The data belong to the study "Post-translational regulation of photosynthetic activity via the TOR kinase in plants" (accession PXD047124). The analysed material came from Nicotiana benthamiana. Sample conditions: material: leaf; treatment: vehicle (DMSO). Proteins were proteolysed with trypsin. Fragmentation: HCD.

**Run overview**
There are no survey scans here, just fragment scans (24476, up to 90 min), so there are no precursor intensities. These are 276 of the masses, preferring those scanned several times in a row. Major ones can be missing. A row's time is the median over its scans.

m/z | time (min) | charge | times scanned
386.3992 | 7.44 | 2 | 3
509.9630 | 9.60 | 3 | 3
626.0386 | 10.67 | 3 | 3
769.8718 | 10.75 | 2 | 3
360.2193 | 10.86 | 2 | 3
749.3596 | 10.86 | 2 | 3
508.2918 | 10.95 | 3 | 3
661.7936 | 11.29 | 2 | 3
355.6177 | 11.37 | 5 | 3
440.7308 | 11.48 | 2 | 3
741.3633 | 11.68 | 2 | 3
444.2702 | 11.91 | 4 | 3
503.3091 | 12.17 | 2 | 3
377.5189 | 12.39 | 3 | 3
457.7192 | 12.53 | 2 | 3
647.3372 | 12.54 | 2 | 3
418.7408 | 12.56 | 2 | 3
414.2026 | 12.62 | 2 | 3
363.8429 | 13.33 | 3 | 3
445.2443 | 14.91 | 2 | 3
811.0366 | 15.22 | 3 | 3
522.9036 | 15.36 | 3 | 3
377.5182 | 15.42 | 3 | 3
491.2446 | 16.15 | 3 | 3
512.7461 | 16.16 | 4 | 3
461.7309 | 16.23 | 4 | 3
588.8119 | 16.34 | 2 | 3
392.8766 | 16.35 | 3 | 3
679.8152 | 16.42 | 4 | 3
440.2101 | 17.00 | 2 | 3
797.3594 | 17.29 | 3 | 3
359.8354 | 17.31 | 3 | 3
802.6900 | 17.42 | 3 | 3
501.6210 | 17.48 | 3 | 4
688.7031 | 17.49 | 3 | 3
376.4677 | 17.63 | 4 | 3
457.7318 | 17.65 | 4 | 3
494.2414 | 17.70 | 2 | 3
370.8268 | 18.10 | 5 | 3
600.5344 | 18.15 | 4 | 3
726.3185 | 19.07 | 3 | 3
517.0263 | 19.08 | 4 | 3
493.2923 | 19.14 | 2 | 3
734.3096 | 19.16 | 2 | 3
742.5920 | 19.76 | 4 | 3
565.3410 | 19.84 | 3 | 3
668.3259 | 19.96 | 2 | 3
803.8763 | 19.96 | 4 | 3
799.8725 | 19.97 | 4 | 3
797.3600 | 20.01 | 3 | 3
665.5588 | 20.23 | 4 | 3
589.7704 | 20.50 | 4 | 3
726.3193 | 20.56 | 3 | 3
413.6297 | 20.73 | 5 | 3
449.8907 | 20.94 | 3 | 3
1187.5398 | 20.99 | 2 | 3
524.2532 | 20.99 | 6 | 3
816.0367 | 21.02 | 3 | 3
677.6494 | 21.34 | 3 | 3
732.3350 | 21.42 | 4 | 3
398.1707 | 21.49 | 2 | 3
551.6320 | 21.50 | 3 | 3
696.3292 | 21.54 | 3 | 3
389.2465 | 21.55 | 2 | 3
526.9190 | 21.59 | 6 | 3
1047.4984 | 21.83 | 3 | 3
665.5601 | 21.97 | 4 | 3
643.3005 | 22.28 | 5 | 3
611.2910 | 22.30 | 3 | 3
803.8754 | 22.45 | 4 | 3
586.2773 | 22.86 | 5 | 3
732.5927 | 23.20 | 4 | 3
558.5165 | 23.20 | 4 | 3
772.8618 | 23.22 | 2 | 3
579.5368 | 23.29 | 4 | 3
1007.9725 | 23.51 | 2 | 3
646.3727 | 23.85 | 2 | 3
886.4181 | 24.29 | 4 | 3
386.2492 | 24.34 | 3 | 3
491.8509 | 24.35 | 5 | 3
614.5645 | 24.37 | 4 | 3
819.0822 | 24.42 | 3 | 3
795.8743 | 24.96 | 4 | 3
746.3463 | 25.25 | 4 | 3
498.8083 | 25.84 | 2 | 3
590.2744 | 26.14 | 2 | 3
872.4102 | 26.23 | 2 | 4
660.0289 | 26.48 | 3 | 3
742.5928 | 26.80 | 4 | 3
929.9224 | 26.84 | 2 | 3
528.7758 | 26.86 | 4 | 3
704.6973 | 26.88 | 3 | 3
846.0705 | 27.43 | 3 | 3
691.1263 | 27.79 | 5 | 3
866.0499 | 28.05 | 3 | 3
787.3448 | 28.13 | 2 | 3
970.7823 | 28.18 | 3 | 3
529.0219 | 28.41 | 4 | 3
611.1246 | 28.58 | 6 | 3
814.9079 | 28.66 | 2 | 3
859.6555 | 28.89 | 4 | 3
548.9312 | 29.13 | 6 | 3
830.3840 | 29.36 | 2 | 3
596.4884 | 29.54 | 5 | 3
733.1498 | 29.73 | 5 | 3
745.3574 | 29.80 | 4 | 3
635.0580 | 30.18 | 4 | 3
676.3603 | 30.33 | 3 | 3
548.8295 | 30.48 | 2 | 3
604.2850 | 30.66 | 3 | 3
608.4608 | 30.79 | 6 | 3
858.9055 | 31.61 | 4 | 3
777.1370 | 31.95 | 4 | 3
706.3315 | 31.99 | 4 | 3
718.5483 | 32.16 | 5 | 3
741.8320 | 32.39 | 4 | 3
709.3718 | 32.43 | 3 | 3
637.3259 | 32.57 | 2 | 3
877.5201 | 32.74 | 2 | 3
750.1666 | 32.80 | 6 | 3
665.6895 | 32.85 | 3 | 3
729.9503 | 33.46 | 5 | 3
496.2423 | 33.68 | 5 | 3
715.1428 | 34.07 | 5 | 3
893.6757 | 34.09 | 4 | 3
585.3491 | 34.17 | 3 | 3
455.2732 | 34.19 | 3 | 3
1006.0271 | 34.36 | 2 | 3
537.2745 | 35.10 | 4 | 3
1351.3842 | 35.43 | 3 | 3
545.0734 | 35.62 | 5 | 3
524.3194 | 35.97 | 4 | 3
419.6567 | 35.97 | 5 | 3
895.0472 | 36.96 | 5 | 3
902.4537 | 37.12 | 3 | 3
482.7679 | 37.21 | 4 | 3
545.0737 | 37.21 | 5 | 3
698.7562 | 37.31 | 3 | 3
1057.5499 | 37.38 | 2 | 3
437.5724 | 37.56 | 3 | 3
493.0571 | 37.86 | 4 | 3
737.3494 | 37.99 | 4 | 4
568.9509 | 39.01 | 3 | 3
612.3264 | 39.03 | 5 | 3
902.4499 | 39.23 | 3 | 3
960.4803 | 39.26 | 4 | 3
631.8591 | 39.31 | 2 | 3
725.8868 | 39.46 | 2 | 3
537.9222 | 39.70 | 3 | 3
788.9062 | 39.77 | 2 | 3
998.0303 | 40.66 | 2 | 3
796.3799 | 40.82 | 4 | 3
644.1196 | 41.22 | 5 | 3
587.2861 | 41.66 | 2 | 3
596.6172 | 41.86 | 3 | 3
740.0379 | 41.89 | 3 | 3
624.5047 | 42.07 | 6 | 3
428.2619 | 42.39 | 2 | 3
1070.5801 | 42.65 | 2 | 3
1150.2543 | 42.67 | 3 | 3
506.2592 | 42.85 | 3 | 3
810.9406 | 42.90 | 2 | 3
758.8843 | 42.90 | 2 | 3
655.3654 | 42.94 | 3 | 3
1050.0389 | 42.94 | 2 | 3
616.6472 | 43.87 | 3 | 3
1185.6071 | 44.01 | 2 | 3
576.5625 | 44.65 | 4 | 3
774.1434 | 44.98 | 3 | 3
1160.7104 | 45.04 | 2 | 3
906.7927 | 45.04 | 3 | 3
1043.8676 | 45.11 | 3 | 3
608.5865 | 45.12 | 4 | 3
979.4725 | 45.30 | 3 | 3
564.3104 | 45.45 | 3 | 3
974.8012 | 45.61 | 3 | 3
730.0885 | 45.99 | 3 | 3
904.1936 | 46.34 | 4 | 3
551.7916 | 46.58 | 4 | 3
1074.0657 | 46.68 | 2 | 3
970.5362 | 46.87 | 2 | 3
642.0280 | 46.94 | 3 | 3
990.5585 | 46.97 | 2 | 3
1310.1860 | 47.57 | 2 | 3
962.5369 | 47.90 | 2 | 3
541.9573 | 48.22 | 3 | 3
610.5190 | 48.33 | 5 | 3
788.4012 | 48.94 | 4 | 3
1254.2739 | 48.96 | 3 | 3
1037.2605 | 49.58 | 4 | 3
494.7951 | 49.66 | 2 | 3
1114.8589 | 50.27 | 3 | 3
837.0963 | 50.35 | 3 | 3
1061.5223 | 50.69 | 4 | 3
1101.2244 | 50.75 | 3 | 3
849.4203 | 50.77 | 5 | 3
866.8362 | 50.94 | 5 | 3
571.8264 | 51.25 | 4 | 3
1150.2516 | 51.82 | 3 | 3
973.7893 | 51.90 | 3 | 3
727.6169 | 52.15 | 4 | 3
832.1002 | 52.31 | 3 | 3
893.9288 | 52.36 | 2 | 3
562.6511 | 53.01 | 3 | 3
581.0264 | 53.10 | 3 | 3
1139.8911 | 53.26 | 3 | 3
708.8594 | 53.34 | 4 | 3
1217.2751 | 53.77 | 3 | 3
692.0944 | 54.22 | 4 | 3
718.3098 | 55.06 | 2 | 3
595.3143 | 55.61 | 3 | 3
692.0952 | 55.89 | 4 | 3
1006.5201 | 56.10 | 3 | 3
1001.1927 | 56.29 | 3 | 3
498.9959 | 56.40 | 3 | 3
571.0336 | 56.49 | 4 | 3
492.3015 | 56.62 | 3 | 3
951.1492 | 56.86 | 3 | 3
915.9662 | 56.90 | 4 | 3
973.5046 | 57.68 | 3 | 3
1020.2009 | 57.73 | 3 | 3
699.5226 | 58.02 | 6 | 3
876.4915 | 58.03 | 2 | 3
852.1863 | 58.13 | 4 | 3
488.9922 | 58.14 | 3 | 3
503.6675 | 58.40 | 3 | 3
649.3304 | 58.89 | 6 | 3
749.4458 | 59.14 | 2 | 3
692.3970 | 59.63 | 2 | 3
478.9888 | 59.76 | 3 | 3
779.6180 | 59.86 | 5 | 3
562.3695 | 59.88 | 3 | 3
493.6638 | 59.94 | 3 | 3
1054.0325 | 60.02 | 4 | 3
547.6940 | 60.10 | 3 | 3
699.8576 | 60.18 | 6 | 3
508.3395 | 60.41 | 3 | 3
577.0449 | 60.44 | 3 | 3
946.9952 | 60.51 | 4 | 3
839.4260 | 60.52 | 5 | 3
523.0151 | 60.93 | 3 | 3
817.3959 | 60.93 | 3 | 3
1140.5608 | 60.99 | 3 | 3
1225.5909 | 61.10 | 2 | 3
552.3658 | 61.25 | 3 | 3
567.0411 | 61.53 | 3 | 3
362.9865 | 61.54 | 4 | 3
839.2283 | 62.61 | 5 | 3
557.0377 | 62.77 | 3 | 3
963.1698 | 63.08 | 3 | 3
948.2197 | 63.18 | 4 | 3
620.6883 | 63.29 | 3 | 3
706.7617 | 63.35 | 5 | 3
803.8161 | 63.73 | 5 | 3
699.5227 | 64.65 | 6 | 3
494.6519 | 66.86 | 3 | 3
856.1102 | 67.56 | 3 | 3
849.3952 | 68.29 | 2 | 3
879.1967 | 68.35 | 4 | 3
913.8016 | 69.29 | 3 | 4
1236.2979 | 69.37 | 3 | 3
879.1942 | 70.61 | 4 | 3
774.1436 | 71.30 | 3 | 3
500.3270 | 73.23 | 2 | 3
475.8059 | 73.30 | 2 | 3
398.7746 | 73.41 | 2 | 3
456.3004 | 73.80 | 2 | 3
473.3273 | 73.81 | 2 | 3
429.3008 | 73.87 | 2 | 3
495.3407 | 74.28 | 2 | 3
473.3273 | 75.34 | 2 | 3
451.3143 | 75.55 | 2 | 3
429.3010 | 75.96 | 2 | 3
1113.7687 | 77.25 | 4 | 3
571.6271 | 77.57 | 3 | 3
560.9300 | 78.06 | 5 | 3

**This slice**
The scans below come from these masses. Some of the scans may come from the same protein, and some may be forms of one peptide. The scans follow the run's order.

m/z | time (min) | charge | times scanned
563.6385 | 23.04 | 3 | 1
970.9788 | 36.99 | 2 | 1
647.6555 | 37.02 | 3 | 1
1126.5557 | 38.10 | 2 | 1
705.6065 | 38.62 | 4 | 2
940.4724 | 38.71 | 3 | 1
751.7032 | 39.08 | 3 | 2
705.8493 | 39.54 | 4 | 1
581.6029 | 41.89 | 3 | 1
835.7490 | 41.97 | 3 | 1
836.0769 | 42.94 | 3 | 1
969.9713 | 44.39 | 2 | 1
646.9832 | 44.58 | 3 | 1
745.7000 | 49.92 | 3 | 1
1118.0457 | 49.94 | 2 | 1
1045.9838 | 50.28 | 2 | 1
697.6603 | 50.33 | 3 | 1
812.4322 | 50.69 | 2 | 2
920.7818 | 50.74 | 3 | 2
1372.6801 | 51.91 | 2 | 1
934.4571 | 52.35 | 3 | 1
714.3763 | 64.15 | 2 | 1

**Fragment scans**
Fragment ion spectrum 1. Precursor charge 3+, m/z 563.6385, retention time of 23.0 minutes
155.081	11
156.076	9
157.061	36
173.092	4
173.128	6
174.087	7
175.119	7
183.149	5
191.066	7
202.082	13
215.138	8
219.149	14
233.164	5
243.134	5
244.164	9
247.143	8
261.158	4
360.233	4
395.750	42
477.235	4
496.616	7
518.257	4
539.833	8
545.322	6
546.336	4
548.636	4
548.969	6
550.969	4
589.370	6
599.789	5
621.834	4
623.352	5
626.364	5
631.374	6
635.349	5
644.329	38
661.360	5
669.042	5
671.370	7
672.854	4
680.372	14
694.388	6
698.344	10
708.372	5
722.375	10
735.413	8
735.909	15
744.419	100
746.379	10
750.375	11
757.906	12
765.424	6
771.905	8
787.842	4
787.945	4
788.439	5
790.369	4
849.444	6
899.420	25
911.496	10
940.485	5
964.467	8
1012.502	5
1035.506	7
Assignments: [(261.158, "y5^2"), (395.750, "y7^2 +IR"), (631.374, "y11^2"), (744.419, "y13^2 +PE"), (496.616, "y13^3"), (787.945, "y14^2 +S"), (202.082, "b2 +[+57.0215]-GS"), (899.420, "b8"), (1012.502, "b9 +I"), (722.375, "b13^2"), (771.905, "b14^2 +V"), (735.413, "y13-18^2"), (735.909, "y13-17^2"), (174.087, "a2"), (698.344, "internal-PESLRD")]
Match: [+57.0215]-GSPESLRDIRGFAVK (confidence 0.85)
Protein: Catalase isozyme 1 (CAT-1, P49319, Nicotiana tabacum)

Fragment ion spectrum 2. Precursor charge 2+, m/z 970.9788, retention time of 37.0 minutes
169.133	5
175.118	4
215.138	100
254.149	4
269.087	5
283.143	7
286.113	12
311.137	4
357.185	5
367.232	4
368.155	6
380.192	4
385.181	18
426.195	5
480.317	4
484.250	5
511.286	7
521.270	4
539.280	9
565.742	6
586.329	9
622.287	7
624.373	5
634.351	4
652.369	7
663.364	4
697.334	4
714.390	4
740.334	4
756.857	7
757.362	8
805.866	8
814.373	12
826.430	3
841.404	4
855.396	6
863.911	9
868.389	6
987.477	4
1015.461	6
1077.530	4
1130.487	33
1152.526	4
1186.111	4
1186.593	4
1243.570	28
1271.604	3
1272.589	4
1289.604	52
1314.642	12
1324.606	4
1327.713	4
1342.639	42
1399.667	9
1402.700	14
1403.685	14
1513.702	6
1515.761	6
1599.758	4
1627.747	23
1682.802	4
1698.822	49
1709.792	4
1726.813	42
Assignments: [(215.138, "y2 +PV"), (311.137, "b2 +FY"), (697.334, "b5 +TRE"), (868.389, "b7 +GN"), (1015.461, "b8 +F"), (1130.487, "b9 +D"), (565.742, "b9^2"), (1243.570, "b10 +L"), (622.287, "b10^2"), (1342.639, "b11 +V"), (1399.667, "b12 +G"), (1513.702, "b13 +N"), (757.362, "b13^2"), (1627.747, "b14 +N"), (814.373, "b14^2"), (1726.813, "b15 +V"), (863.911, "b15^2"), (805.866, "b14-17^2"), (1709.792, "b15-17"), (855.396, "b15-17^2"), (283.143, "a2"), (1314.642, "a11"), (1599.758, "a14"), (1698.822, "a15"), (286.113, "internal-GNN"), (385.181, "internal-VGNN")]
Match: FYTREGNFDLVGNNVPV (confidence 0.99)
Protein: Catalase isozyme 1 (CAT-1, P49319, Nicotiana tabacum)

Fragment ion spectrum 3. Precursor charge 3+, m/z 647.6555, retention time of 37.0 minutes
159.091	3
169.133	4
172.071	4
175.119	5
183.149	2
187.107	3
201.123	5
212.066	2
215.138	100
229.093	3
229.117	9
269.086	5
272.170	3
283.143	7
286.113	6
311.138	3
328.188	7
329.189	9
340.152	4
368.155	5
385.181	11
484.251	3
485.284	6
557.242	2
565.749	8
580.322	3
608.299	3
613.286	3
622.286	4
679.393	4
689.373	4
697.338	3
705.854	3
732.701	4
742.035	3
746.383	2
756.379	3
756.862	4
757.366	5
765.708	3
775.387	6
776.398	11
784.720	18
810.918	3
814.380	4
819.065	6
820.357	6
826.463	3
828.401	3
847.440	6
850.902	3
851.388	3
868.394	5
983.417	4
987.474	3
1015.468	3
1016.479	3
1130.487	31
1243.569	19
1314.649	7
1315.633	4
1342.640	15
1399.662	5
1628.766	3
Same neutral mass as scan 2, at another charge and at about the same time. Recurring here: that scan's b9^2, b10, b10^2, b11, b12, b13^2, b14^2 and y2.
Assignments: [(215.138, "y2 +PV"), (311.138, "b2 +FY"), (697.338, "b5 +TRE"), (868.394, "b7 +GN"), (1015.468, "b8 +F"), (1130.487, "b9 +D"), (565.749, "b9^2"), (1243.569, "b10 +L"), (622.286, "b10^2"), (1342.640, "b11 +V"), (1399.662, "b12 +G"), (757.366, "b13^2 +N"), (814.380, "b14^2 +N"), (756.379, "y14-18^2"), (557.242, "b9-17^2"), (613.286, "b10-18^2"), (283.143, "a2"), (987.474, "a8"), (1314.649, "a11"), (172.071, "internal-GN"), (201.123, "internal-DL-28"), (229.093, "internal-NN"), (229.117, "internal-DL"), (286.113, "internal-GNN"), (328.188, "internal-DLV"), (385.181, "internal-VGNN"), (1016.479, "b8 iso1")]
Match: FYTREGNFDLVGNNVPV (confidence 0.99)
Protein: Catalase isozyme 1 (CAT-1, P49319, Nicotiana tabacum)

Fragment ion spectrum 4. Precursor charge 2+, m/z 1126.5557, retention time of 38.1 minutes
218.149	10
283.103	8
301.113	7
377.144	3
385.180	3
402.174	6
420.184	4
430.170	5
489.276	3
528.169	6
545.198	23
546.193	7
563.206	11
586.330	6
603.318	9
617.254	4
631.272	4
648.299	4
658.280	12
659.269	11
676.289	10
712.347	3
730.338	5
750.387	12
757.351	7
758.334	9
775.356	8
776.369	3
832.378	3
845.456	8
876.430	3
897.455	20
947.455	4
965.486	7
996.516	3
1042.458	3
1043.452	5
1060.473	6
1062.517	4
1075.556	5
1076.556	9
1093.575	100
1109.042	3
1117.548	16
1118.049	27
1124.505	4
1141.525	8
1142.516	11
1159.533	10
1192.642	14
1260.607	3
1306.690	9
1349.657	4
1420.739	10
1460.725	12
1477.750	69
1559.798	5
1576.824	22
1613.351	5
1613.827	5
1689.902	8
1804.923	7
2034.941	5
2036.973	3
Assignments: [(218.149, "y2 +AK"), (489.276, "y4 +RD"), (603.318, "y5 +N"), (750.387, "y6 +F"), (897.455, "y7 +F"), (996.516, "y8 +V"), (1093.575, "y9 +P"), (1192.642, "y10 +V"), (1306.690, "y11 +N"), (1420.739, "y12 +N"), (1477.750, "y13 +G"), (1576.824, "y14 +V"), (1689.902, "y15 +L"), (845.456, "y15^2"), (1804.923, "y16 +D"), (301.113, "b3 +EGN"), (563.206, "b5 +FD"), (676.289, "b6 +L"), (775.356, "b7 +V"), (832.378, "b8 +G"), (1060.473, "b10 +NN"), (1159.533, "b11 +V"), (2034.941, "b18"), (1075.556, "y9-18"), (1076.556, "y9-17"), (1460.725, "y13-17"), (1559.798, "y14-17"), (283.103, "b3-18"), (430.170, "b4-18"), (545.198, "b5-18"), (658.280, "b6-18"), (659.269, "b6-17"), (757.351, "b7-18"), (758.334, "b7-17"), (1042.458, "b10-18"), (1043.452, "b10-17"), (1141.525, "b11-18"), (1142.516, "b11-17"), (648.299, "a6"), (1117.548, "prec-18^2"), (1118.049, "prec-17^2"), (377.144, "internal-NFD"), (385.180, "internal-VGNN")]
Match: EGNFDLVGNNVPVFFNRDAK (confidence 0.99)
Protein: Catalase isozyme 1 (CAT-1, P49319, Nicotiana tabacum)

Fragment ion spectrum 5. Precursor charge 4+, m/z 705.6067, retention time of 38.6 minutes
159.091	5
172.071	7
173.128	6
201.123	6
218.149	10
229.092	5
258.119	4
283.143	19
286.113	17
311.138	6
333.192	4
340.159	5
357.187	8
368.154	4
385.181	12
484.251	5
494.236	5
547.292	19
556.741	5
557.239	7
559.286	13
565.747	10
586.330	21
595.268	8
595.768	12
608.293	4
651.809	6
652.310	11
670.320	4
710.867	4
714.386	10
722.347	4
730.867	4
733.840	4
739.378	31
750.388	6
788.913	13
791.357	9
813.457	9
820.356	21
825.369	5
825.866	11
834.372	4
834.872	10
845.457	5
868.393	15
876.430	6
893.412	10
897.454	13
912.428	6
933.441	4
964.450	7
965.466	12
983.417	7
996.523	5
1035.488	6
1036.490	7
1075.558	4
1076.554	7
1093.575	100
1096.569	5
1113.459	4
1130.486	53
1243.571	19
Compared with scan 4, this peptide measures about 567.30 Da heavier. Shared peaks include scan 4's y2, y6, y7, y8, y9 and y15^2. Moved by the same mass: that scan's b5 to 1130.486 (b9 here), b6 to 1243.571 (b10 here).
Assignments: [(218.149, "y2 +AK"), (750.388, "y6"), (897.454, "y7 +F"), (996.523, "y8 +V"), (1093.575, "y9 +P"), (547.292, "y9^2"), (710.867, "y12^2 +NNV"), (739.378, "y13^2 +G"), (788.913, "y14^2 +V"), (845.457, "y15^2 +L"), (311.138, "b2 +FY"), (868.393, "b7"), (1130.486, "b9 +FD"), (565.747, "b9^2"), (1243.571, "b10 +L"), (912.428, "b16^2"), (201.123, "y2-17"), (1075.558, "y9-18"), (1076.554, "y9-17"), (730.867, "y13-17^2"), (340.159, "b5-18^2"), (1113.459, "b9-17"), (556.741, "b9-18^2"), (557.239, "b9-17^2"), (283.143, "a2"), (172.071, "internal-GN"), (229.092, "internal-NN"), (286.113, "internal-GNN"), (385.181, "internal-VGNN")]
Match: FYTREGNFDLVGNNVPVFFNRDAK (confidence 0.90)
Protein: Catalase isozyme 1 (CAT-1, P49319, Nicotiana tabacum)
Likely also present: IGGANHSHATQDLYDSIAAGNYPEWK (4+, m/z 704.58): y2 333.192, y4 559.286, y5 722.347, y7 893.412, y8 964.450, y9 1035.488

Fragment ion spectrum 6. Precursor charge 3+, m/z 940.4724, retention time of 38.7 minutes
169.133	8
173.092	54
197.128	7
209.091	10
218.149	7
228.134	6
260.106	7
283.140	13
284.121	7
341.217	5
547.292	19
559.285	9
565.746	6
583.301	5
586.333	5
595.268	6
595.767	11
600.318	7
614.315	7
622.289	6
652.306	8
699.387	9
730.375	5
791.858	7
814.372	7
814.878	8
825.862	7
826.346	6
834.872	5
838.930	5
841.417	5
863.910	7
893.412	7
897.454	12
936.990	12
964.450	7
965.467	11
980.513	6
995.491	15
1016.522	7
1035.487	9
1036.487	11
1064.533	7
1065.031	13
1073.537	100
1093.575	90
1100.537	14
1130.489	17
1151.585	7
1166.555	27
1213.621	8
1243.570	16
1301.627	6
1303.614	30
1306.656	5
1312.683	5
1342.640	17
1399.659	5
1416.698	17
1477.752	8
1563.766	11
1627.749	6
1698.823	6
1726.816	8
Same neutral mass as scan 5, in a different charge state and at about the same time. The peaks in common include scan 5's b9, b9^2, b10, y2, y7, y9 and y9^2.
Assignments: [(218.149, "y2 +AK"), (897.454, "y7"), (1093.575, "y9 +PV"), (547.292, "y9^2"), (1477.752, "y13"), (1130.489, "b9"), (565.746, "b9^2"), (1243.570, "b10 +L"), (622.289, "b10^2"), (1342.640, "b11 +V"), (1399.659, "b12 +G"), (1627.749, "b14 +NN"), (814.372, "b14^2"), (1726.816, "b15 +V"), (863.910, "b15^2"), (1301.627, "b22^2"), (730.375, "y13-18^2"), (283.140, "a2"), (1698.823, "a15"), (814.878, "b14^2 iso1")]
Match: FYTREGNFDLVGNNVPVFFNRDAK (confidence 0.90)
Protein: Catalase isozyme 1 (CAT-1, P49319, Nicotiana tabacum)
Likely also present: IGGANHSHATQDLYDSIAAGNYPEWK (3+, m/z 939.11): b3 228.134, y4 559.285, y7 893.412, y8 964.450, y9 1035.487

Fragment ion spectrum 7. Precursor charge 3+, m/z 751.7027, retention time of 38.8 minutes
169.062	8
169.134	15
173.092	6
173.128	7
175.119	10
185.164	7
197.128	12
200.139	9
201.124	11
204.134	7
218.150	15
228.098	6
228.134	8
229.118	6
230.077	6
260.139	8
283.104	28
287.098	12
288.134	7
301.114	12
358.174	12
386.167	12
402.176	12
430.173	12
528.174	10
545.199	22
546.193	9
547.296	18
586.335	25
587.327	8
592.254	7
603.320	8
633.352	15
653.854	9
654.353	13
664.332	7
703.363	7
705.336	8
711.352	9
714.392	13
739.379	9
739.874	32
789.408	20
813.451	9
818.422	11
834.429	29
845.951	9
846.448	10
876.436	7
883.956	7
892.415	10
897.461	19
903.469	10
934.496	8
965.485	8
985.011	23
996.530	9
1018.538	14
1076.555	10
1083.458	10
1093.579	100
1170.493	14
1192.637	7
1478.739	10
Against scan 4, this peptide measures about 0.99 Da heavier. Recurring here: scan 4's b3, y2, y5, y7, y8, y9 and y10. Shifted by that mass, divided by the ion's charge: that scan's y13 to 1478.739, y15^2 to 845.951.
Assignments: [(218.150, "y2 +AK"), (603.320, "y5 +NRD"), (897.461, "y7 +FF"), (996.530, "y8 +V"), (1093.579, "y9 +P"), (547.296, "y9^2"), (1192.637, "y10 +V"), (653.854, "y11^2 +N"), (711.352, "y12^2 +N[+0.9840]"), (1478.739, "y13 +G"), (739.874, "y13^2"), (789.408, "y14^2 +V"), (845.951, "y15^2 +L"), (903.469, "y16^2 +D"), (301.114, "b3 +EGN"), (200.139, "y2-18"), (201.124, "y2-17"), (1076.555, "y9-17"), (169.062, "b2-18"), (283.104, "b3-18"), (430.173, "b4-18"), (545.199, "b5-18"), (169.134, "internal-VP-28"), (197.128, "internal-VP"), (229.118, "internal-DL"), (230.077, "internal-N[+0.9840]N"), (287.098, "internal-GN[+0.9840]N"), (386.167, "internal-VGN[+0.9840]N"), (654.353, "y11^2 iso1"), (846.448, "y15^2 iso1")]
Match: EGNFDLVGN[+0.9840]NVPVFFNRDAK (confidence 0.80) or EGNFDLVGNN[+0.9840]VPVFFNRDAK (confidence 0.15)
These differ only in where the modification sits.
Protein: Catalase isozyme 1 (CAT-1, P49319, Nicotiana tabacum)

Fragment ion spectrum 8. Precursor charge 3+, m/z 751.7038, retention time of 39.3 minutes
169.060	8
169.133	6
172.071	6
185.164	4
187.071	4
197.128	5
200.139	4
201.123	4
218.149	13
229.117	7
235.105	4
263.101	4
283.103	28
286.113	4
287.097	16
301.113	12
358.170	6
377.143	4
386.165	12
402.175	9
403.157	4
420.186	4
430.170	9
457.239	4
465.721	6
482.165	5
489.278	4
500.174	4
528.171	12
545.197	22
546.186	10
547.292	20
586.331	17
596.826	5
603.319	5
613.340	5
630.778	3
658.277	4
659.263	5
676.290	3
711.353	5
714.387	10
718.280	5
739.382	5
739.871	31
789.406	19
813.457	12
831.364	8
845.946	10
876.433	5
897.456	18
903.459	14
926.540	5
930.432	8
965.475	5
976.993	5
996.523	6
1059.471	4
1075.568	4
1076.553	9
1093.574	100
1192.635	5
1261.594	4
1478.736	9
Against scan 4, this peptide measures about 0.99 Da heavier. The peaks in common include scan 4's b6, y2, y4, y5, y7, y8, y9 and y10. Moved by the same mass, divided by the ion's charge: scan 4's y13 to 1478.736, y15^2 to 845.946.
Assignments: [(218.149, "y2 +AK"), (489.278, "y4 +RD"), (603.319, "y5 +N"), (897.456, "y7 +FF"), (996.523, "y8 +V"), (1093.574, "y9 +P"), (547.292, "y9^2"), (1192.635, "y10 +V"), (596.826, "y10^2"), (711.353, "y12^2 +NN[+0.9840]"), (1478.736, "y13 +G"), (739.871, "y13^2"), (789.406, "y14^2 +V"), (845.946, "y15^2 +L"), (903.459, "y16^2 +D"), (976.993, "y17^2 +F"), (187.071, "b2 +EG"), (301.113, "b3 +N"), (676.290, "b6 +FDL"), (200.139, "y2-18"), (201.123, "y2-17"), (1075.568, "y9-18"), (1076.553, "y9-17"), (169.060, "b2-18"), (283.103, "b3-18"), (430.170, "b4-18"), (545.197, "b5-18"), (546.186, "b5-17"), (658.277, "b6-18"), (659.263, "b6-17"), (169.133, "internal-VP-28"), (172.071, "internal-GN"), (197.128, "internal-VP"), (229.117, "internal-DL"), (235.105, "internal-FD-28"), (263.101, "internal-FD"), (287.097, "internal-GNN[+0.9840]"), (377.143, "internal-NFD"), (386.165, "internal-VGNN[+0.9840]")]
Match: EGNFDLVGNN[+0.9840]VPVFFNRDAK (confidence 0.55) or EGNFDLVGN[+0.9840]NVPVFFNRDAK (confidence 0.45)
These differ only in where the modification sits.
Protein: Catalase isozyme 1 (CAT-1, P49319, Nicotiana tabacum)

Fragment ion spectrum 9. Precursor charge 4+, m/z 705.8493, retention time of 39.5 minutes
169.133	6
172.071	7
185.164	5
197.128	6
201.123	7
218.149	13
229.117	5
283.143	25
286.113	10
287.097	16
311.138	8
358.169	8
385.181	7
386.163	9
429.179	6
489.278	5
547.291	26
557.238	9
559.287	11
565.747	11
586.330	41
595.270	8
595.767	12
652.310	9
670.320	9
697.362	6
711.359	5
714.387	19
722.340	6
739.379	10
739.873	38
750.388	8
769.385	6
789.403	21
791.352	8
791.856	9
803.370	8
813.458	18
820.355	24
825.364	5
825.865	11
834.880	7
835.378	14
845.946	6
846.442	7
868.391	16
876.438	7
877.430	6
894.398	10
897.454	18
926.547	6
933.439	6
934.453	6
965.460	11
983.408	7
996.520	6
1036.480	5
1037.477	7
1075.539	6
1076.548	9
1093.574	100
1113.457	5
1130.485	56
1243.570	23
Relative to scan 5, this peptide measures about 0.97 Da heavier. Shared peaks include scan 5's b9^2, b10, y2, y6, y7, y8, y9 and y9^2. Shifted by that mass, divided by the ion's charge: scan 5's y12^2 to 711.359, y13^2 to 739.873, y14^2 to 789.403, y15^2 to 845.946.
Assignments: [(218.149, "y2 +AK"), (489.278, "y4 +RD"), (750.388, "y6 +FN"), (897.454, "y7 +F"), (996.520, "y8 +V"), (1093.574, "y9 +P"), (547.291, "y9^2"), (711.359, "y12^2 +N[+0.9840]NV"), (739.873, "y13^2 +G"), (789.403, "y14^2 +V"), (845.946, "y15^2 +L"), (311.138, "b2 +FY"), (868.391, "b7"), (1130.485, "b9 +FD"), (565.747, "b9^2"), (1243.570, "b10 +L"), (201.123, "y2-17"), (1076.548, "y9-17"), (1113.457, "b9-17"), (557.238, "b9-17^2"), (283.143, "a2"), (169.133, "internal-VP-28"), (172.071, "internal-GN"), (197.128, "internal-VP"), (229.117, "internal-DL"), (287.097, "internal-GN[+0.9840]N"), (386.163, "internal-VGN[+0.9840]N"), (846.442, "y15^2 iso1")]
Match: FYTREGNFDLVGN[+0.9840]NVPVFFNRDAK (confidence 0.50) or FYTREGNFDLVGNN[+0.9840]VPVFFNRDAK (confidence 0.45)
These differ only in where the modification sits.
Protein: Catalase isozyme 1 (CAT-1, P49319, Nicotiana tabacum)

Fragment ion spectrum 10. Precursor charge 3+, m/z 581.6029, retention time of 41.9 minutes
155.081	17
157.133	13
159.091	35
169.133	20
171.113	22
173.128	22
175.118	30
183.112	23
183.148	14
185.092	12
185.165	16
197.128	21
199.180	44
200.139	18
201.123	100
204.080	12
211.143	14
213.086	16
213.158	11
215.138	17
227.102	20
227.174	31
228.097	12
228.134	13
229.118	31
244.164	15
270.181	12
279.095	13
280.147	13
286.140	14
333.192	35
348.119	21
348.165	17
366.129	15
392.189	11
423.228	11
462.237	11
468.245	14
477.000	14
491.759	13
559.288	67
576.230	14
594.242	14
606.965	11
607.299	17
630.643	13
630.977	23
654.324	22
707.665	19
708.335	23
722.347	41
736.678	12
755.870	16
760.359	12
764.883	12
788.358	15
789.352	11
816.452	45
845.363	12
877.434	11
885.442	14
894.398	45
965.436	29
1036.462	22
Assignments: [(333.192, "y2 +WK"), (462.237, "y3 +E"), (559.288, "y4 +P"), (280.147, "y4^2"), (722.347, "y5 +Y"), (894.398, "y7 +GN[+0.9840]"), (965.436, "y8 +A"), (1036.462, "y9 +A"), (229.118, "b2 +DL"), (392.189, "b3 +Y"), (594.242, "b5 +DS"), (576.230, "b5-18"), (760.359, "b7-18"), (201.123, "a2"), (348.119, "internal-YDS-18"), (366.129, "internal-YDS"), (159.091, "imm. W")]
Match: DLYDSIAAGN[+0.9840]YPEWK (confidence 0.98)
Protein: Catalase isozyme 1 (CAT-1, P49319, Nicotiana tabacum)

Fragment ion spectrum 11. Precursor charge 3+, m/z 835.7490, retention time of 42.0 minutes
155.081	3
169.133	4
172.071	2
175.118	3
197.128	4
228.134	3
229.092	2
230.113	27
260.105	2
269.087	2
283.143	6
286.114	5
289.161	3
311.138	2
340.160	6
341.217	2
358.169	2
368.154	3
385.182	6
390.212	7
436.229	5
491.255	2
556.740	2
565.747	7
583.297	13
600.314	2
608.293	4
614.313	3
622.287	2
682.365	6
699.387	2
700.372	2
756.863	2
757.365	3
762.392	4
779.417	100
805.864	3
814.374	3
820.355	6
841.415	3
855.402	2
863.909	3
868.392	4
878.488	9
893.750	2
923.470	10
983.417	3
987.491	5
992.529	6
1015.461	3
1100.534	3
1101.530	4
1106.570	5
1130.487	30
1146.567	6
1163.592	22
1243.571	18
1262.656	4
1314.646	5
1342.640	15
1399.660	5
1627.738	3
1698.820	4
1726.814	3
Compared with scan 6, the neutral mass is about 314.17 Da lighter. Shared peaks include that scan's b10, b10^2, b11, b12, b14, b14^2, b15 and b15^2. Moved by the same mass, divided by the ion's charge: scan 6's y7 to 583.297 (y4 here), y9 to 779.417 (y6 here), y9^2 to 390.212 (y6^2 here), y13 to 1163.592 (y10 here).
Assignments: [(175.118, "y1 +R"), (289.161, "y2 +N"), (436.229, "y3 +F"), (583.297, "y4 +F"), (682.365, "y5 +V"), (779.417, "y6 +P"), (390.212, "y6^2"), (878.488, "y7 +V"), (992.529, "y8 +N"), (1106.570, "y9 +N"), (1163.592, "y10 +G"), (1262.656, "y11 +V"), (311.138, "b2 +FY"), (868.392, "b7"), (1015.461, "b8 +F"), (1130.487, "b9 +D"), (565.747, "b9^2"), (1243.571, "b10 +L"), (622.287, "b10^2"), (1342.640, "b11 +V"), (1399.660, "b12 +G"), (1627.738, "b14 +NN"), (814.374, "b14^2"), (1726.814, "b15 +V"), (863.909, "b15^2"), (762.392, "y6-17"), (1146.567, "y10-17"), (340.160, "b5-18^2"), (556.740, "b9-18^2"), (805.864, "b14-17^2"), (855.402, "b15-17^2"), (1100.534, "b19-17^2"), (283.143, "a2"), (1314.646, "a11"), (1698.820, "a15"), (169.133, "internal-VP-28"), (172.071, "internal-GN"), (197.128, "internal-VP"), (229.092, "internal-NN"), (286.114, "internal-GNN"), (385.182, "internal-VGNN")]
Match: FYTREGNFDLVGNNVPVFFNR (confidence 0.99)
Protein: Catalase isozyme 1 (CAT-1, P49319, Nicotiana tabacum)

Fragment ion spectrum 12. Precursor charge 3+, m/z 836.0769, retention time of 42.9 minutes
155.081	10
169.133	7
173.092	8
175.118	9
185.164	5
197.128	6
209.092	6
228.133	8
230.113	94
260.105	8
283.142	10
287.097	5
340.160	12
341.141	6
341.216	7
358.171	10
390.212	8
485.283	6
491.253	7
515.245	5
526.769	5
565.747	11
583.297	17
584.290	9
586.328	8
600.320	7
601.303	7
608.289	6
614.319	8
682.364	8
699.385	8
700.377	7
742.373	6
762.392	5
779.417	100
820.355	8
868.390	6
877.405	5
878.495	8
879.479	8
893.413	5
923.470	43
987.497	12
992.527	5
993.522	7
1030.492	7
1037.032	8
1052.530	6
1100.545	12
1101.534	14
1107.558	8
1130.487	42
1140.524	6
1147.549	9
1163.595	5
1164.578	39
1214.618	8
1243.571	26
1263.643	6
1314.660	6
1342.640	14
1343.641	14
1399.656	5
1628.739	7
Relative to scan 11, this peptide measures about 0.98 Da heavier. Recurring here: scan 11's b11, b12, y1, y4, y5, y6, y6^2 and y8. Moved by the same mass: that scan's b14 to 1628.739, y9 to 1107.558, y10 to 1164.578, y11 to 1263.643.
Assignments: [(175.118, "y1 +R"), (583.297, "y4 +FFN"), (682.364, "y5 +V"), (779.417, "y6 +P"), (390.212, "y6^2"), (992.527, "y8 +NV"), (1107.558, "y9 +N[+0.9840]"), (1164.578, "y10 +G"), (1263.643, "y11 +V"), (868.390, "b7"), (1130.487, "b9 +FD"), (565.747, "b9^2"), (1243.571, "b10 +L"), (1342.640, "b11 +V"), (1399.656, "b12 +G"), (1628.739, "b14 +N[+0.9840]N"), (762.392, "y6-17"), (1147.549, "y10-17"), (340.160, "b5-18^2"), (283.142, "a2"), (169.133, "internal-VP-28"), (197.128, "internal-VP"), (287.097, "internal-GN[+0.9840]N"), (1343.641, "b11 iso1")]
Match: FYTREGNFDLVGN[+0.9840]NVPVFFNR (confidence 0.65) or FYTREGNFDLVGNN[+0.9840]VPVFFNR (confidence 0.35)
These differ only in where the modification sits.
Protein: Catalase isozyme 1 (CAT-1, P49319, Nicotiana tabacum)

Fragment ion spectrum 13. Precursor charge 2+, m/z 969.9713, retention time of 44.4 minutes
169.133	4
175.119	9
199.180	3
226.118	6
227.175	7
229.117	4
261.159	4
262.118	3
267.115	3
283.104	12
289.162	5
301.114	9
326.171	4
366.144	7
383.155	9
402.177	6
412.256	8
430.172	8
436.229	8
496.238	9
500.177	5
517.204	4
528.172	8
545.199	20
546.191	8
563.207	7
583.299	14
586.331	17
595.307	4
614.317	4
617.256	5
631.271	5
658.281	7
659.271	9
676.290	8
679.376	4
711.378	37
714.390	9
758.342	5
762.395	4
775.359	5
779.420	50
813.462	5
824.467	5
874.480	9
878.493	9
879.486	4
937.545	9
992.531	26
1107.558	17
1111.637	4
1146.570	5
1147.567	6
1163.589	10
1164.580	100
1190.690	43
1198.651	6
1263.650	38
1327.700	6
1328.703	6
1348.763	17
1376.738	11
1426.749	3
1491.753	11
Relative to scan 4, this peptide measures about 313.17 Da lighter. The peaks in common include scan 4's b3, b5, b6 and b7. Moved by the same mass: that scan's y12 to 1107.558 (y9 here), y13 to 1164.580 (y10 here), y14 to 1263.650 (y11 here), y15 to 1376.738 (y12 here), y16 to 1491.753 (y13 here).
Assignments: [(175.119, "y1 +R"), (289.162, "y2 +N"), (436.229, "y3 +F"), (583.299, "y4 +F"), (779.420, "y6 +PV"), (878.493, "y7 +V"), (992.531, "y8 +N"), (1107.558, "y9 +N[+0.9840]"), (1164.580, "y10 +G"), (1263.650, "y11 +V"), (1376.738, "y12 +L"), (1491.753, "y13 +D"), (301.114, "b3 +EGN"), (563.207, "b5 +FD"), (676.290, "b6 +L"), (775.359, "b7 +V"), (762.395, "y6-17"), (283.104, "b3-18"), (430.172, "b4-18"), (545.199, "b5-18"), (658.281, "b6-18"), (659.271, "b6-17"), (758.342, "b7-17"), (229.117, "internal-DL"), (262.118, "internal-NF")]
Match: EGNFDLVGN[+0.9840]NVPVFFNR (confidence 0.98)
Protein: Catalase isozyme 1 (CAT-1, P49319, Nicotiana tabacum)

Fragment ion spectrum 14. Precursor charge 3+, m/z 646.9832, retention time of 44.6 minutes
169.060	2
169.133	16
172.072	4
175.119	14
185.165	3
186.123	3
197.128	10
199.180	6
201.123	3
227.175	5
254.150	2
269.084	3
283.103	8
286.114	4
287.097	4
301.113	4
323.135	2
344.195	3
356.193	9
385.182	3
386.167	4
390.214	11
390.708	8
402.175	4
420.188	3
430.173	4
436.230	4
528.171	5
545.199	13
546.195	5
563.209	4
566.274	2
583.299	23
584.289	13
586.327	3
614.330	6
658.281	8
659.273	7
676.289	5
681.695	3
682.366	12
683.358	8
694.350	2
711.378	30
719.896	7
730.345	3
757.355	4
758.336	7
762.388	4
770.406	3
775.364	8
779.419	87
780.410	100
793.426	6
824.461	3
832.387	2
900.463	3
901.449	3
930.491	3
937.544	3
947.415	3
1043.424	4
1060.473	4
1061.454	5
The same neutral mass as scan 13, in a different charge state and at about the same time. Shared peaks include that scan's b3, b5, b6, b7, y1, y3, y4 and y6.
Assignments: [(175.119, "y1 +R"), (436.230, "y3 +FN"), (583.299, "y4 +F"), (682.366, "y5 +V"), (779.419, "y6 +P"), (390.214, "y6^2"), (301.113, "b3 +EGN"), (563.209, "b5 +FD"), (676.289, "b6 +L"), (775.364, "b7 +V"), (832.387, "b8 +G"), (947.415, "b9 +N[+0.9840]"), (1061.454, "b10 +N"), (566.274, "y4-17"), (762.388, "y6-17"), (169.060, "b2-18"), (283.103, "b3-18"), (430.173, "b4-18"), (545.199, "b5-18"), (658.281, "b6-18"), (659.273, "b6-17"), (757.355, "b7-18"), (758.336, "b7-17"), (169.133, "internal-VP-28"), (172.072, "internal-GN"), (197.128, "internal-VP"), (287.097, "internal-GN[+0.9840]N"), (344.195, "internal-PVF"), (386.167, "internal-VGN[+0.9840]N")]
Match: EGNFDLVGN[+0.9840]NVPVFFNR (confidence 0.70) or EGNFDLVGNN[+0.9840]VPVFFNR (confidence 0.25)
These differ only in where the modification sits.
Protein: Catalase isozyme 1 (CAT-1, P49319, Nicotiana tabacum)

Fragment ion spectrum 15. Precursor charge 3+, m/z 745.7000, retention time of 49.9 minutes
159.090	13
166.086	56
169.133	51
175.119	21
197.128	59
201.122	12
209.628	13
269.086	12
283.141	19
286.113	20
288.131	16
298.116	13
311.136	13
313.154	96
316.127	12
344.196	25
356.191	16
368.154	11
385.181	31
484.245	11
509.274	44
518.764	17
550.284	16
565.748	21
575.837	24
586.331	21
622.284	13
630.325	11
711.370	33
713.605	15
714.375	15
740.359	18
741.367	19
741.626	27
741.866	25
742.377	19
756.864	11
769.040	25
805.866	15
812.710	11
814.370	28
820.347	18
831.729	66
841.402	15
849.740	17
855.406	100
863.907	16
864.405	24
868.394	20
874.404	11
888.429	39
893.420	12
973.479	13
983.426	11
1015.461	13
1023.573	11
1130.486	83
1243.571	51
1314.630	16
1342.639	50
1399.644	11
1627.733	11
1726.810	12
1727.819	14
Against scan 11, the neutral mass is about 270.15 Da lighter. The peaks in common include that scan's b10, b10^2, b11, b12, b14, b14^2, b15 and b15^2. Shifted by that mass: that scan's y3 to 166.086 (y1 here), y4 to 313.154 (y2 here), y6 to 509.274 (y4 here).
Assignments: [(166.086, "y1 +F"), (313.154, "y2 +F"), (509.274, "y4 +PV"), (311.136, "b2 +FY"), (868.394, "b7"), (1015.461, "b8 +F"), (1130.486, "b9 +D"), (565.748, "b9^2"), (1243.571, "b10 +L"), (622.284, "b10^2"), (1342.639, "b11 +V"), (1399.644, "b12 +G"), (1627.733, "b14 +NN"), (814.370, "b14^2"), (1726.810, "b15 +V"), (863.907, "b15^2"), (805.866, "b14-17^2"), (855.406, "b15-17^2"), (283.141, "a2"), (169.133, "internal-VP-28"), (197.128, "internal-VP"), (286.113, "internal-GNN"), (344.196, "internal-PVF"), (385.181, "internal-VGNN"), (864.405, "b15^2 iso1"), (1727.819, "b15 iso1")]
Match: FYTREGNFDLVGNNVPVFF (confidence 0.99)
Protein: Catalase isozyme 1 (CAT-1, P49319, Nicotiana tabacum)

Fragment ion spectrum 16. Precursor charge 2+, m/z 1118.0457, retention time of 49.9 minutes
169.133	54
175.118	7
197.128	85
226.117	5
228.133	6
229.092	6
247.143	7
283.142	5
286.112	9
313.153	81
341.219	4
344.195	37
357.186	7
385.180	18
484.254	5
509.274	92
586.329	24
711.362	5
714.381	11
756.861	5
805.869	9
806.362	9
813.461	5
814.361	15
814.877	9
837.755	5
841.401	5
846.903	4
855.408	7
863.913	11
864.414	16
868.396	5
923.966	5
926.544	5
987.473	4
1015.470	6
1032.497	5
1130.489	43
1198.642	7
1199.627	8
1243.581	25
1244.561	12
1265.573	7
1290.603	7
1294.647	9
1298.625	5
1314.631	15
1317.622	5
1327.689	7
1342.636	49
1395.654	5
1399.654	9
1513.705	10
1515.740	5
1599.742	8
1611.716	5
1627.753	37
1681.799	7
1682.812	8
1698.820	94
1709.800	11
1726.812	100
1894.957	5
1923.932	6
Same neutral mass as scan 15, at another charge and at about the same time. Shared peaks include scan 15's b10, b11, b12, b14, b15, b15^2, y2 and y4.
Assignments: [(313.153, "y2 +FF"), (509.274, "y4 +PV"), (868.396, "b7"), (1015.470, "b8 +F"), (1130.489, "b9 +D"), (1243.581, "b10 +L"), (1342.636, "b11 +V"), (1399.654, "b12 +G"), (1513.705, "b13 +N"), (1627.753, "b14 +N"), (1726.812, "b15 +V"), (863.913, "b15^2"), (805.869, "b14-17^2"), (1709.800, "b15-17"), (855.408, "b15-17^2"), (283.142, "a2"), (987.473, "a8"), (1698.820, "a15"), (169.133, "internal-VP-28"), (197.128, "internal-VP"), (229.092, "internal-NN"), (247.143, "internal-VF"), (286.112, "internal-GNN"), (344.195, "internal-PVF"), (385.180, "internal-VGNN"), (864.414, "b15^2 iso1")]
Match: FYTREGNFDLVGNNVPVFF (confidence 0.99)
Protein: Catalase isozyme 1 (CAT-1, P49319, Nicotiana tabacum)

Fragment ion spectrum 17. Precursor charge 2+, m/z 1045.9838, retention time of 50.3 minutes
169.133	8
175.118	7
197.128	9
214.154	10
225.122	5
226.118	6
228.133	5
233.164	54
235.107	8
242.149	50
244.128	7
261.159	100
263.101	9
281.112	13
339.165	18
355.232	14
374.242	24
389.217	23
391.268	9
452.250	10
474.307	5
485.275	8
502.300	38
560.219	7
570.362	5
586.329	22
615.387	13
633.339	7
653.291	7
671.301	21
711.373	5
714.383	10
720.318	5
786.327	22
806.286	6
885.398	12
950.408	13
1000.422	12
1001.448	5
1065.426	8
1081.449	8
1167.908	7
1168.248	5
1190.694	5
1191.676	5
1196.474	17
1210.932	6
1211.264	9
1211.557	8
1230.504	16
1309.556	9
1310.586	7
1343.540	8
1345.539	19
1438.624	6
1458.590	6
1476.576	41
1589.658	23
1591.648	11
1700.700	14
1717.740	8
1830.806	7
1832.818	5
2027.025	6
Assignments: [(281.112, "y2 +FD"), (671.301, "y5 +KFD"), (786.327, "y6 +D"), (885.398, "y7 +V"), (1000.422, "y8 +D"), (1230.504, "y10 +TE"), (1345.539, "y11 +D"), (1476.576, "y12 +M"), (1589.658, "y13 +I"), (1830.806, "y15 +IQ"), (261.159, "b2 +LF"), (374.242, "b3 +I"), (502.300, "b4 +Q"), (615.387, "b5 +I"), (263.101, "y2-18"), (653.291, "y5-18"), (1700.700, "y14-17"), (485.275, "b4-17"), (233.164, "a2"), (474.307, "a4"), (214.154, "internal-IQ-28"), (242.149, "internal-IQ"), (244.128, "internal-DK"), (355.232, "internal-IQI"), (389.217, "internal-FIQ")]
Match: LFIQIMDTEDVDKFDFD (confidence 0.99)
Protein: Catalase isozyme 1 (CAT-1, P49319, Nicotiana tabacum)

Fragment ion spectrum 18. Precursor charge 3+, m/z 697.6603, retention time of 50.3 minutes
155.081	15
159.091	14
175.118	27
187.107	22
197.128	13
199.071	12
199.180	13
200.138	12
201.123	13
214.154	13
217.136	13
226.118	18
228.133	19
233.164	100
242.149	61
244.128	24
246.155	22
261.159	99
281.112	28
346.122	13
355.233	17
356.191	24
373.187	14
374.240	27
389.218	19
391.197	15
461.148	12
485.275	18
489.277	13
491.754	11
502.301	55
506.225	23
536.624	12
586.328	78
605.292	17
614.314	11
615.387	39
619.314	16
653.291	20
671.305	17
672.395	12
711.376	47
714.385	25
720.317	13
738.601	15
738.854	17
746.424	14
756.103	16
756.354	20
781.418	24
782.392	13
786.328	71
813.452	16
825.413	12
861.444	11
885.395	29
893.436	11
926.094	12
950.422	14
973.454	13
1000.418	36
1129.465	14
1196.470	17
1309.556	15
Same neutral mass as scan 17, in a different charge state and at about the same time. The peaks in common include that scan's b3, b4, b5, y2, y5, y6, y7 and y8.
Assignments: [(281.112, "y2 +FD"), (671.305, "y5 +KFD"), (786.328, "y6 +D"), (885.395, "y7 +V"), (1000.418, "y8 +D"), (1129.465, "y9 +E"), (261.159, "b2 +LF"), (374.240, "b3 +I"), (502.301, "b4 +Q"), (615.387, "b5 +I"), (746.424, "b6 +M"), (861.444, "b7 +D"), (653.291, "y5-18"), (485.275, "b4-17"), (233.164, "a2"), (346.122, "internal-DTE"), (355.233, "internal-IQI"), (373.187, "internal-QIM"), (389.218, "internal-FIQ"), (391.197, "internal-DKF"), (461.148, "internal-DTED"), (506.225, "internal-DKFD")]
Match: LFIQIMDTEDVDKFDFD (confidence 0.99)
Protein: Catalase isozyme 1 (CAT-1, P49319, Nicotiana tabacum)

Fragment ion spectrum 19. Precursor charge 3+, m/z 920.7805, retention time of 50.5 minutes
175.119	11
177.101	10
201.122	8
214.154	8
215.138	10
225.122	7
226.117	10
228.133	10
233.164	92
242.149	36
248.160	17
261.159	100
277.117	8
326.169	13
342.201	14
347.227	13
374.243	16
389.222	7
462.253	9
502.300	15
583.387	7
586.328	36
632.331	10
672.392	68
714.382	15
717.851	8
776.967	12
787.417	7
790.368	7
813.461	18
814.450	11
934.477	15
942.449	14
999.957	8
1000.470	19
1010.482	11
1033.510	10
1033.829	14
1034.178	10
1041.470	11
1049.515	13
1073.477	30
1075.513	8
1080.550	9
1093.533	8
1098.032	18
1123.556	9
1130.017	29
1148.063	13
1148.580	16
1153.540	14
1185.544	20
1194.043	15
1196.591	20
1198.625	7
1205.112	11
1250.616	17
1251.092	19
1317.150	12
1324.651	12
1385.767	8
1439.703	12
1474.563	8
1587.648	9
Compared with scan 18, the neutral mass is about 669.36 Da heavier. The peaks in common include that scan's b2, b3 and b4.
Assignments: [(248.160, "y2 +TK"), (347.227, "y3 +V"), (462.253, "y4 +D"), (672.392, "y6 +PL"), (787.417, "y7 +D"), (934.477, "y8 +F"), (1049.515, "y9 +D"), (1196.591, "y10 +F"), (1439.703, "y12 +DK"), (942.449, "y16^2"), (999.957, "y17^2 +D"), (1073.477, "y18^2 +M[+15.9949]"), (1130.017, "y19^2 +I"), (1194.043, "y20^2 +Q"), (261.159, "b2 +LF"), (374.243, "b3 +I"), (502.300, "b4 +Q"), (1041.470, "y18-64^2"), (1185.544, "y20-17^2"), (233.164, "a2"), (201.122, "internal-VT"), (214.154, "internal-IQ-28"), (242.149, "internal-IQ"), (326.169, "internal-DPL")]
Match: LFIQIM[+15.9949]DTEDVDKFDFDPLDVTK (confidence 0.99)
Protein: Catalase isozyme 1 (CAT-1, P49319, Nicotiana tabacum)

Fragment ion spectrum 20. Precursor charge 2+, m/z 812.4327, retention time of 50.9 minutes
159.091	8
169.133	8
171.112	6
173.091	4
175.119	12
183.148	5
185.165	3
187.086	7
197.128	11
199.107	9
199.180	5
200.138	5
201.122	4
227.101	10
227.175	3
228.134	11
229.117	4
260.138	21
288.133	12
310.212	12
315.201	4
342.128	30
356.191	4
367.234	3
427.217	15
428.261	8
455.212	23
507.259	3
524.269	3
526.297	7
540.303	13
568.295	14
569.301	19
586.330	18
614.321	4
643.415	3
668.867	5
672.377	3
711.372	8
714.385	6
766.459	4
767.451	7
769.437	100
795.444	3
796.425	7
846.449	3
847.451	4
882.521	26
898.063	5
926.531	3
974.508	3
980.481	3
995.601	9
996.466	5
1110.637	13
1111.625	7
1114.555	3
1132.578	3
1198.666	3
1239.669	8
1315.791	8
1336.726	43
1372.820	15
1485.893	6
Assignments: [(175.119, "y1 +R"), (428.261, "y4 +PVG"), (672.377, "y6 +LM"), (769.437, "y7 +P"), (882.521, "y8 +L"), (995.601, "y9 +I"), (1110.637, "y10 +D"), (1239.669, "y11 +E"), (1336.726, "y12 +P"), (668.867, "y12^2"), (288.133, "b2 +TW"), (260.138, "a2"), (169.133, "internal-PV-28"), (197.128, "internal-PV"), (199.107, "internal-PE-28"), (199.180, "internal-IL-28"), (201.122, "internal-DI-28"), (227.101, "internal-PE"), (227.175, "internal-IL"), (229.117, "internal-DI"), (342.128, "internal-PED"), (455.212, "internal-PEDI"), (568.295, "internal-PEDIL"), (159.091, "imm. W")]
Match: TWPEDILPLMPVGR (confidence 0.99)
Protein: Catalase isozyme 1 (CAT-1, P49319, Nicotiana tabacum)

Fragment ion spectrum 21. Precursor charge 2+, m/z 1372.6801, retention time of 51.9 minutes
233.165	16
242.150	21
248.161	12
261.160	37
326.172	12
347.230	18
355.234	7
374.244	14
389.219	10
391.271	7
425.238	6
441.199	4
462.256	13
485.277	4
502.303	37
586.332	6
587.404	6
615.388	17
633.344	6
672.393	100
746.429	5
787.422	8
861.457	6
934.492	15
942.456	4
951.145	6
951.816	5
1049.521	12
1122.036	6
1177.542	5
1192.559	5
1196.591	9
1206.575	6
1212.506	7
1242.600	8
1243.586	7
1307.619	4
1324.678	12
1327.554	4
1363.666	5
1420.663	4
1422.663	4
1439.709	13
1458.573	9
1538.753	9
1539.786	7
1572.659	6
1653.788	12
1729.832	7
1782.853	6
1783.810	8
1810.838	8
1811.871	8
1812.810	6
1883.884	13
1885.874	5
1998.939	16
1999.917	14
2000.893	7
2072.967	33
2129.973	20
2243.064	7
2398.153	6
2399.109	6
Compared with scan 19, this peptide measures about 15.97 Da lighter. Recurring here: that scan's y4, y6, y7, y8, y9, y10, y12 and y16^2. Moved by the same mass, divided by the ion's charge: scan 19's y19^2 to 1122.036.
Assignments: [(248.161, "y2 +TK"), (347.230, "y3 +V"), (462.256, "y4 +D"), (672.393, "y6 +PL"), (787.422, "y7 +D"), (934.492, "y8 +F"), (1049.521, "y9 +D"), (1196.591, "y10 +F"), (1324.678, "y11 +K"), (1439.709, "y12 +D"), (1538.753, "y13 +V"), (1653.788, "y14 +D"), (1782.853, "y15 +E"), (1883.884, "y16 +T"), (942.456, "y16^2"), (1998.939, "y17 +D"), (2129.973, "y18 +M"), (2243.064, "y19 +I"), (1122.036, "y19^2"), (1242.600, "y21^2 +IQ"), (261.160, "b2 +LF"), (374.244, "b3 +I"), (502.303, "b4 +Q"), (615.388, "b5 +I"), (746.429, "b6 +M"), (861.457, "b7 +D"), (1206.575, "b10 +TED"), (1420.663, "b12 +VD"), (1810.838, "b15 +KFD"), (2072.967, "b17 +FD"), (2398.153, "b20 +PLD"), (1422.663, "y12-17"), (1177.542, "y20-17^2"), (1307.619, "y22-17^2"), (485.277, "b4-17"), (233.165, "a2"), (1363.666, "prec-18^2"), (242.150, "internal-IQ"), (326.172, "internal-DPL"), (355.234, "internal-IQI"), (389.219, "internal-FIQ"), (425.238, "internal-PLDV"), (441.199, "internal-DPLD")]
Match: LFIQIMDTEDVDKFDFDPLDVTK (confidence 0.90)
Protein: Catalase isozyme 1 (CAT-1, P49319, Nicotiana tabacum)

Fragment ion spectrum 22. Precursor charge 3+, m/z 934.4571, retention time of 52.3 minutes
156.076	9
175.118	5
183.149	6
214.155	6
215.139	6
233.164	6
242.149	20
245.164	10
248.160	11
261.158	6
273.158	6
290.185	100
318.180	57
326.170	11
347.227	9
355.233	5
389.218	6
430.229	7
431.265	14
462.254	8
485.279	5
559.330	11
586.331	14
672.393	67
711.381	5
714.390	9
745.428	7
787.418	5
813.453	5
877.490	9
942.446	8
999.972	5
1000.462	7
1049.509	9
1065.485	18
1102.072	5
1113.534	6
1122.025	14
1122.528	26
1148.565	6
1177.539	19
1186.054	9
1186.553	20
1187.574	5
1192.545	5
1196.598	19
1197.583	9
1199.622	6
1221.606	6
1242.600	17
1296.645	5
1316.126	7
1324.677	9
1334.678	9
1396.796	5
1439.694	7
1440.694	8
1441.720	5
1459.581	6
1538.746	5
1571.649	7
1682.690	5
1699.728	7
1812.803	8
Against scan 21, the neutral mass is about 57.00 Da heavier. Shared peaks include that scan's y7, y9, y10, y11, y12, y16^2, y19^2 and y21^2.
Assignments: [(248.160, "y2 +TK"), (347.227, "y3 +V"), (462.254, "y4 +D"), (672.393, "y6 +PL"), (787.418, "y7 +D"), (1049.509, "y9 +DF"), (1196.598, "y10 +F"), (1324.677, "y11 +K"), (1439.694, "y12 +D"), (942.446, "y16^2"), (999.972, "y17^2 +D"), (1122.025, "y19^2 +IM"), (1186.054, "y20^2 +Q"), (1242.600, "y21^2 +I"), (1316.126, "y22^2 +F"), (318.180, "b2 +[+57.0215]-LF"), (431.265, "b3 +I"), (559.330, "b4 +Q"), (1148.565, "b9"), (1065.485, "b17^2"), (1177.539, "y20-17^2"), (290.185, "a2"), (214.155, "internal-IQ-28"), (233.164, "internal-FI-28"), (242.149, "internal-IQ"), (261.158, "internal-FI"), (326.170, "internal-DPL"), (355.233, "internal-IQI"), (389.218, "internal-FIQ"), (1122.528, "y19^2 iso1"), (1186.553, "y20^2 iso1"), (1440.694, "y12 iso1")]
Match: [+57.0215]-LFIQIMDTEDVDKFDFDPLDVTK (confidence 0.80)
Protein: Catalase isozyme 1 (CAT-1, P49319, Nicotiana tabacum), if the peptide is right

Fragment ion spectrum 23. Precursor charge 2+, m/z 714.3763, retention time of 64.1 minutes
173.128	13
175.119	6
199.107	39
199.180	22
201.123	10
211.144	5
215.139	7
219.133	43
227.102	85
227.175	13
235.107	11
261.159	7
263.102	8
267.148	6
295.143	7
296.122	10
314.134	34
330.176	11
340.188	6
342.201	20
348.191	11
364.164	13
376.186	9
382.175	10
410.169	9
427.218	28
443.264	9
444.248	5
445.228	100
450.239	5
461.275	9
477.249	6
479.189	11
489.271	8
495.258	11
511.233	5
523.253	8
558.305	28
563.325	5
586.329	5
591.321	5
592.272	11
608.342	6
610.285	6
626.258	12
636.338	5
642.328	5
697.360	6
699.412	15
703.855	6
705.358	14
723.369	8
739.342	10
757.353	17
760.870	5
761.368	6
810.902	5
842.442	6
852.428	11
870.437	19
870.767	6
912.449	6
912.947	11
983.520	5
Assignments: [(219.133, "y2 +SL"), (445.228, "y4 +PE"), (227.175, "b2 +IL"), (342.201, "b3 +D"), (489.271, "b4 +F"), (636.338, "b5 +F"), (723.369, "b6 +S"), (870.437, "b7 +F"), (983.520, "b8 +L"), (201.123, "y2-18"), (427.218, "y4-18"), (852.428, "b7-18"), (199.180, "a2"), (461.275, "a4"), (608.342, "a5"), (842.442, "a7"), (296.122, "internal-PES-18"), (314.134, "internal-PES"), (340.188, "internal-LPE"), (348.191, "internal-SFL"), (364.164, "internal-FFS-18"), (376.186, "internal-LDF"), (382.175, "internal-FFS"), (410.169, "internal-DFF"), (495.258, "internal-FSFL"), (523.253, "internal-LDFF")]
Match: ILDFFSFLPESL (confidence 0.99)
Protein: Catalase isozyme 1 (CAT-1, P49319, Nicotiana tabacum)

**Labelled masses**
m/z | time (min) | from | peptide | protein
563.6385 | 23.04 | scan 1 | [+57.0215]-GSPESLRDIRGFAVK | CAT-1
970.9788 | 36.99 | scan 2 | FYTREGNFDLVGNNVPV | CAT-1
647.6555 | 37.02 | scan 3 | FYTREGNFDLVGNNVPV | CAT-1
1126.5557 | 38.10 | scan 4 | EGNFDLVGNNVPVFFNRDAK | CAT-1
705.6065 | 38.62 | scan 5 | FYTREGNFDLVGNNVPVFFNRDAK | CAT-1
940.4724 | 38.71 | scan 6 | FYTREGNFDLVGNNVPVFFNRDAK | CAT-1
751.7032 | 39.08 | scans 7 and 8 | EGNFDLVGN[+0.9840]NVPVFFNRDAK (site uncertain) | CAT-1
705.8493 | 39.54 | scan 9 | FYTREGNFDLVGN[+0.9840]NVPVFFNRDAK (site uncertain) | CAT-1
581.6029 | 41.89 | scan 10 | DLYDSIAAGN[+0.9840]YPEWK | CAT-1
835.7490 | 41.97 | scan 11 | FYTREGNFDLVGNNVPVFFNR | CAT-1
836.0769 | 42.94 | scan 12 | FYTREGNFDLVGN[+0.9840]NVPVFFNR (site uncertain) | CAT-1
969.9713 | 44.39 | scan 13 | EGNFDLVGN[+0.9840]NVPVFFNR | CAT-1
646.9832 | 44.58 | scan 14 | EGNFDLVGN[+0.9840]NVPVFFNR (site uncertain) | CAT-1
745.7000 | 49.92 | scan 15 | FYTREGNFDLVGNNVPVFF | CAT-1
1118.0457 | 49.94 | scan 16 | FYTREGNFDLVGNNVPVFF | CAT-1
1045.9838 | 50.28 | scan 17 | LFIQIMDTEDVDKFDFD | CAT-1
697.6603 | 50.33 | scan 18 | LFIQIMDTEDVDKFDFD | CAT-1
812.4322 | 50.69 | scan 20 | TWPEDILPLMPVGR | CAT-1
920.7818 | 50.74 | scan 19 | LFIQIM[+15.9949]DTEDVDKFDFDPLDVTK | CAT-1
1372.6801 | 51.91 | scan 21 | LFIQIMDTEDVDKFDFDPLDVTK | CAT-1
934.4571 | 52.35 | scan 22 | [+57.0215]-LFIQIMDTEDVDKFDFDPLDVTK (uncertain) | CAT-1, if the peptide is right
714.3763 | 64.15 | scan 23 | ILDFFSFLPESL | CAT-1

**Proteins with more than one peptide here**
- Scans 1, 2, 3, 4, 5, 6, 7, 8, 9, 10, 11, 12, 13, 14, 15, 16, 17, 18, 19, 20, 21 and 23: 12 peptides of Catalase isozyme 1 (CAT-1, P49319, Nicotiana tabacum). These scans cover residues 111-149, 172-183 and 254-305 of its 492 residues. Scan 22 may belong here too.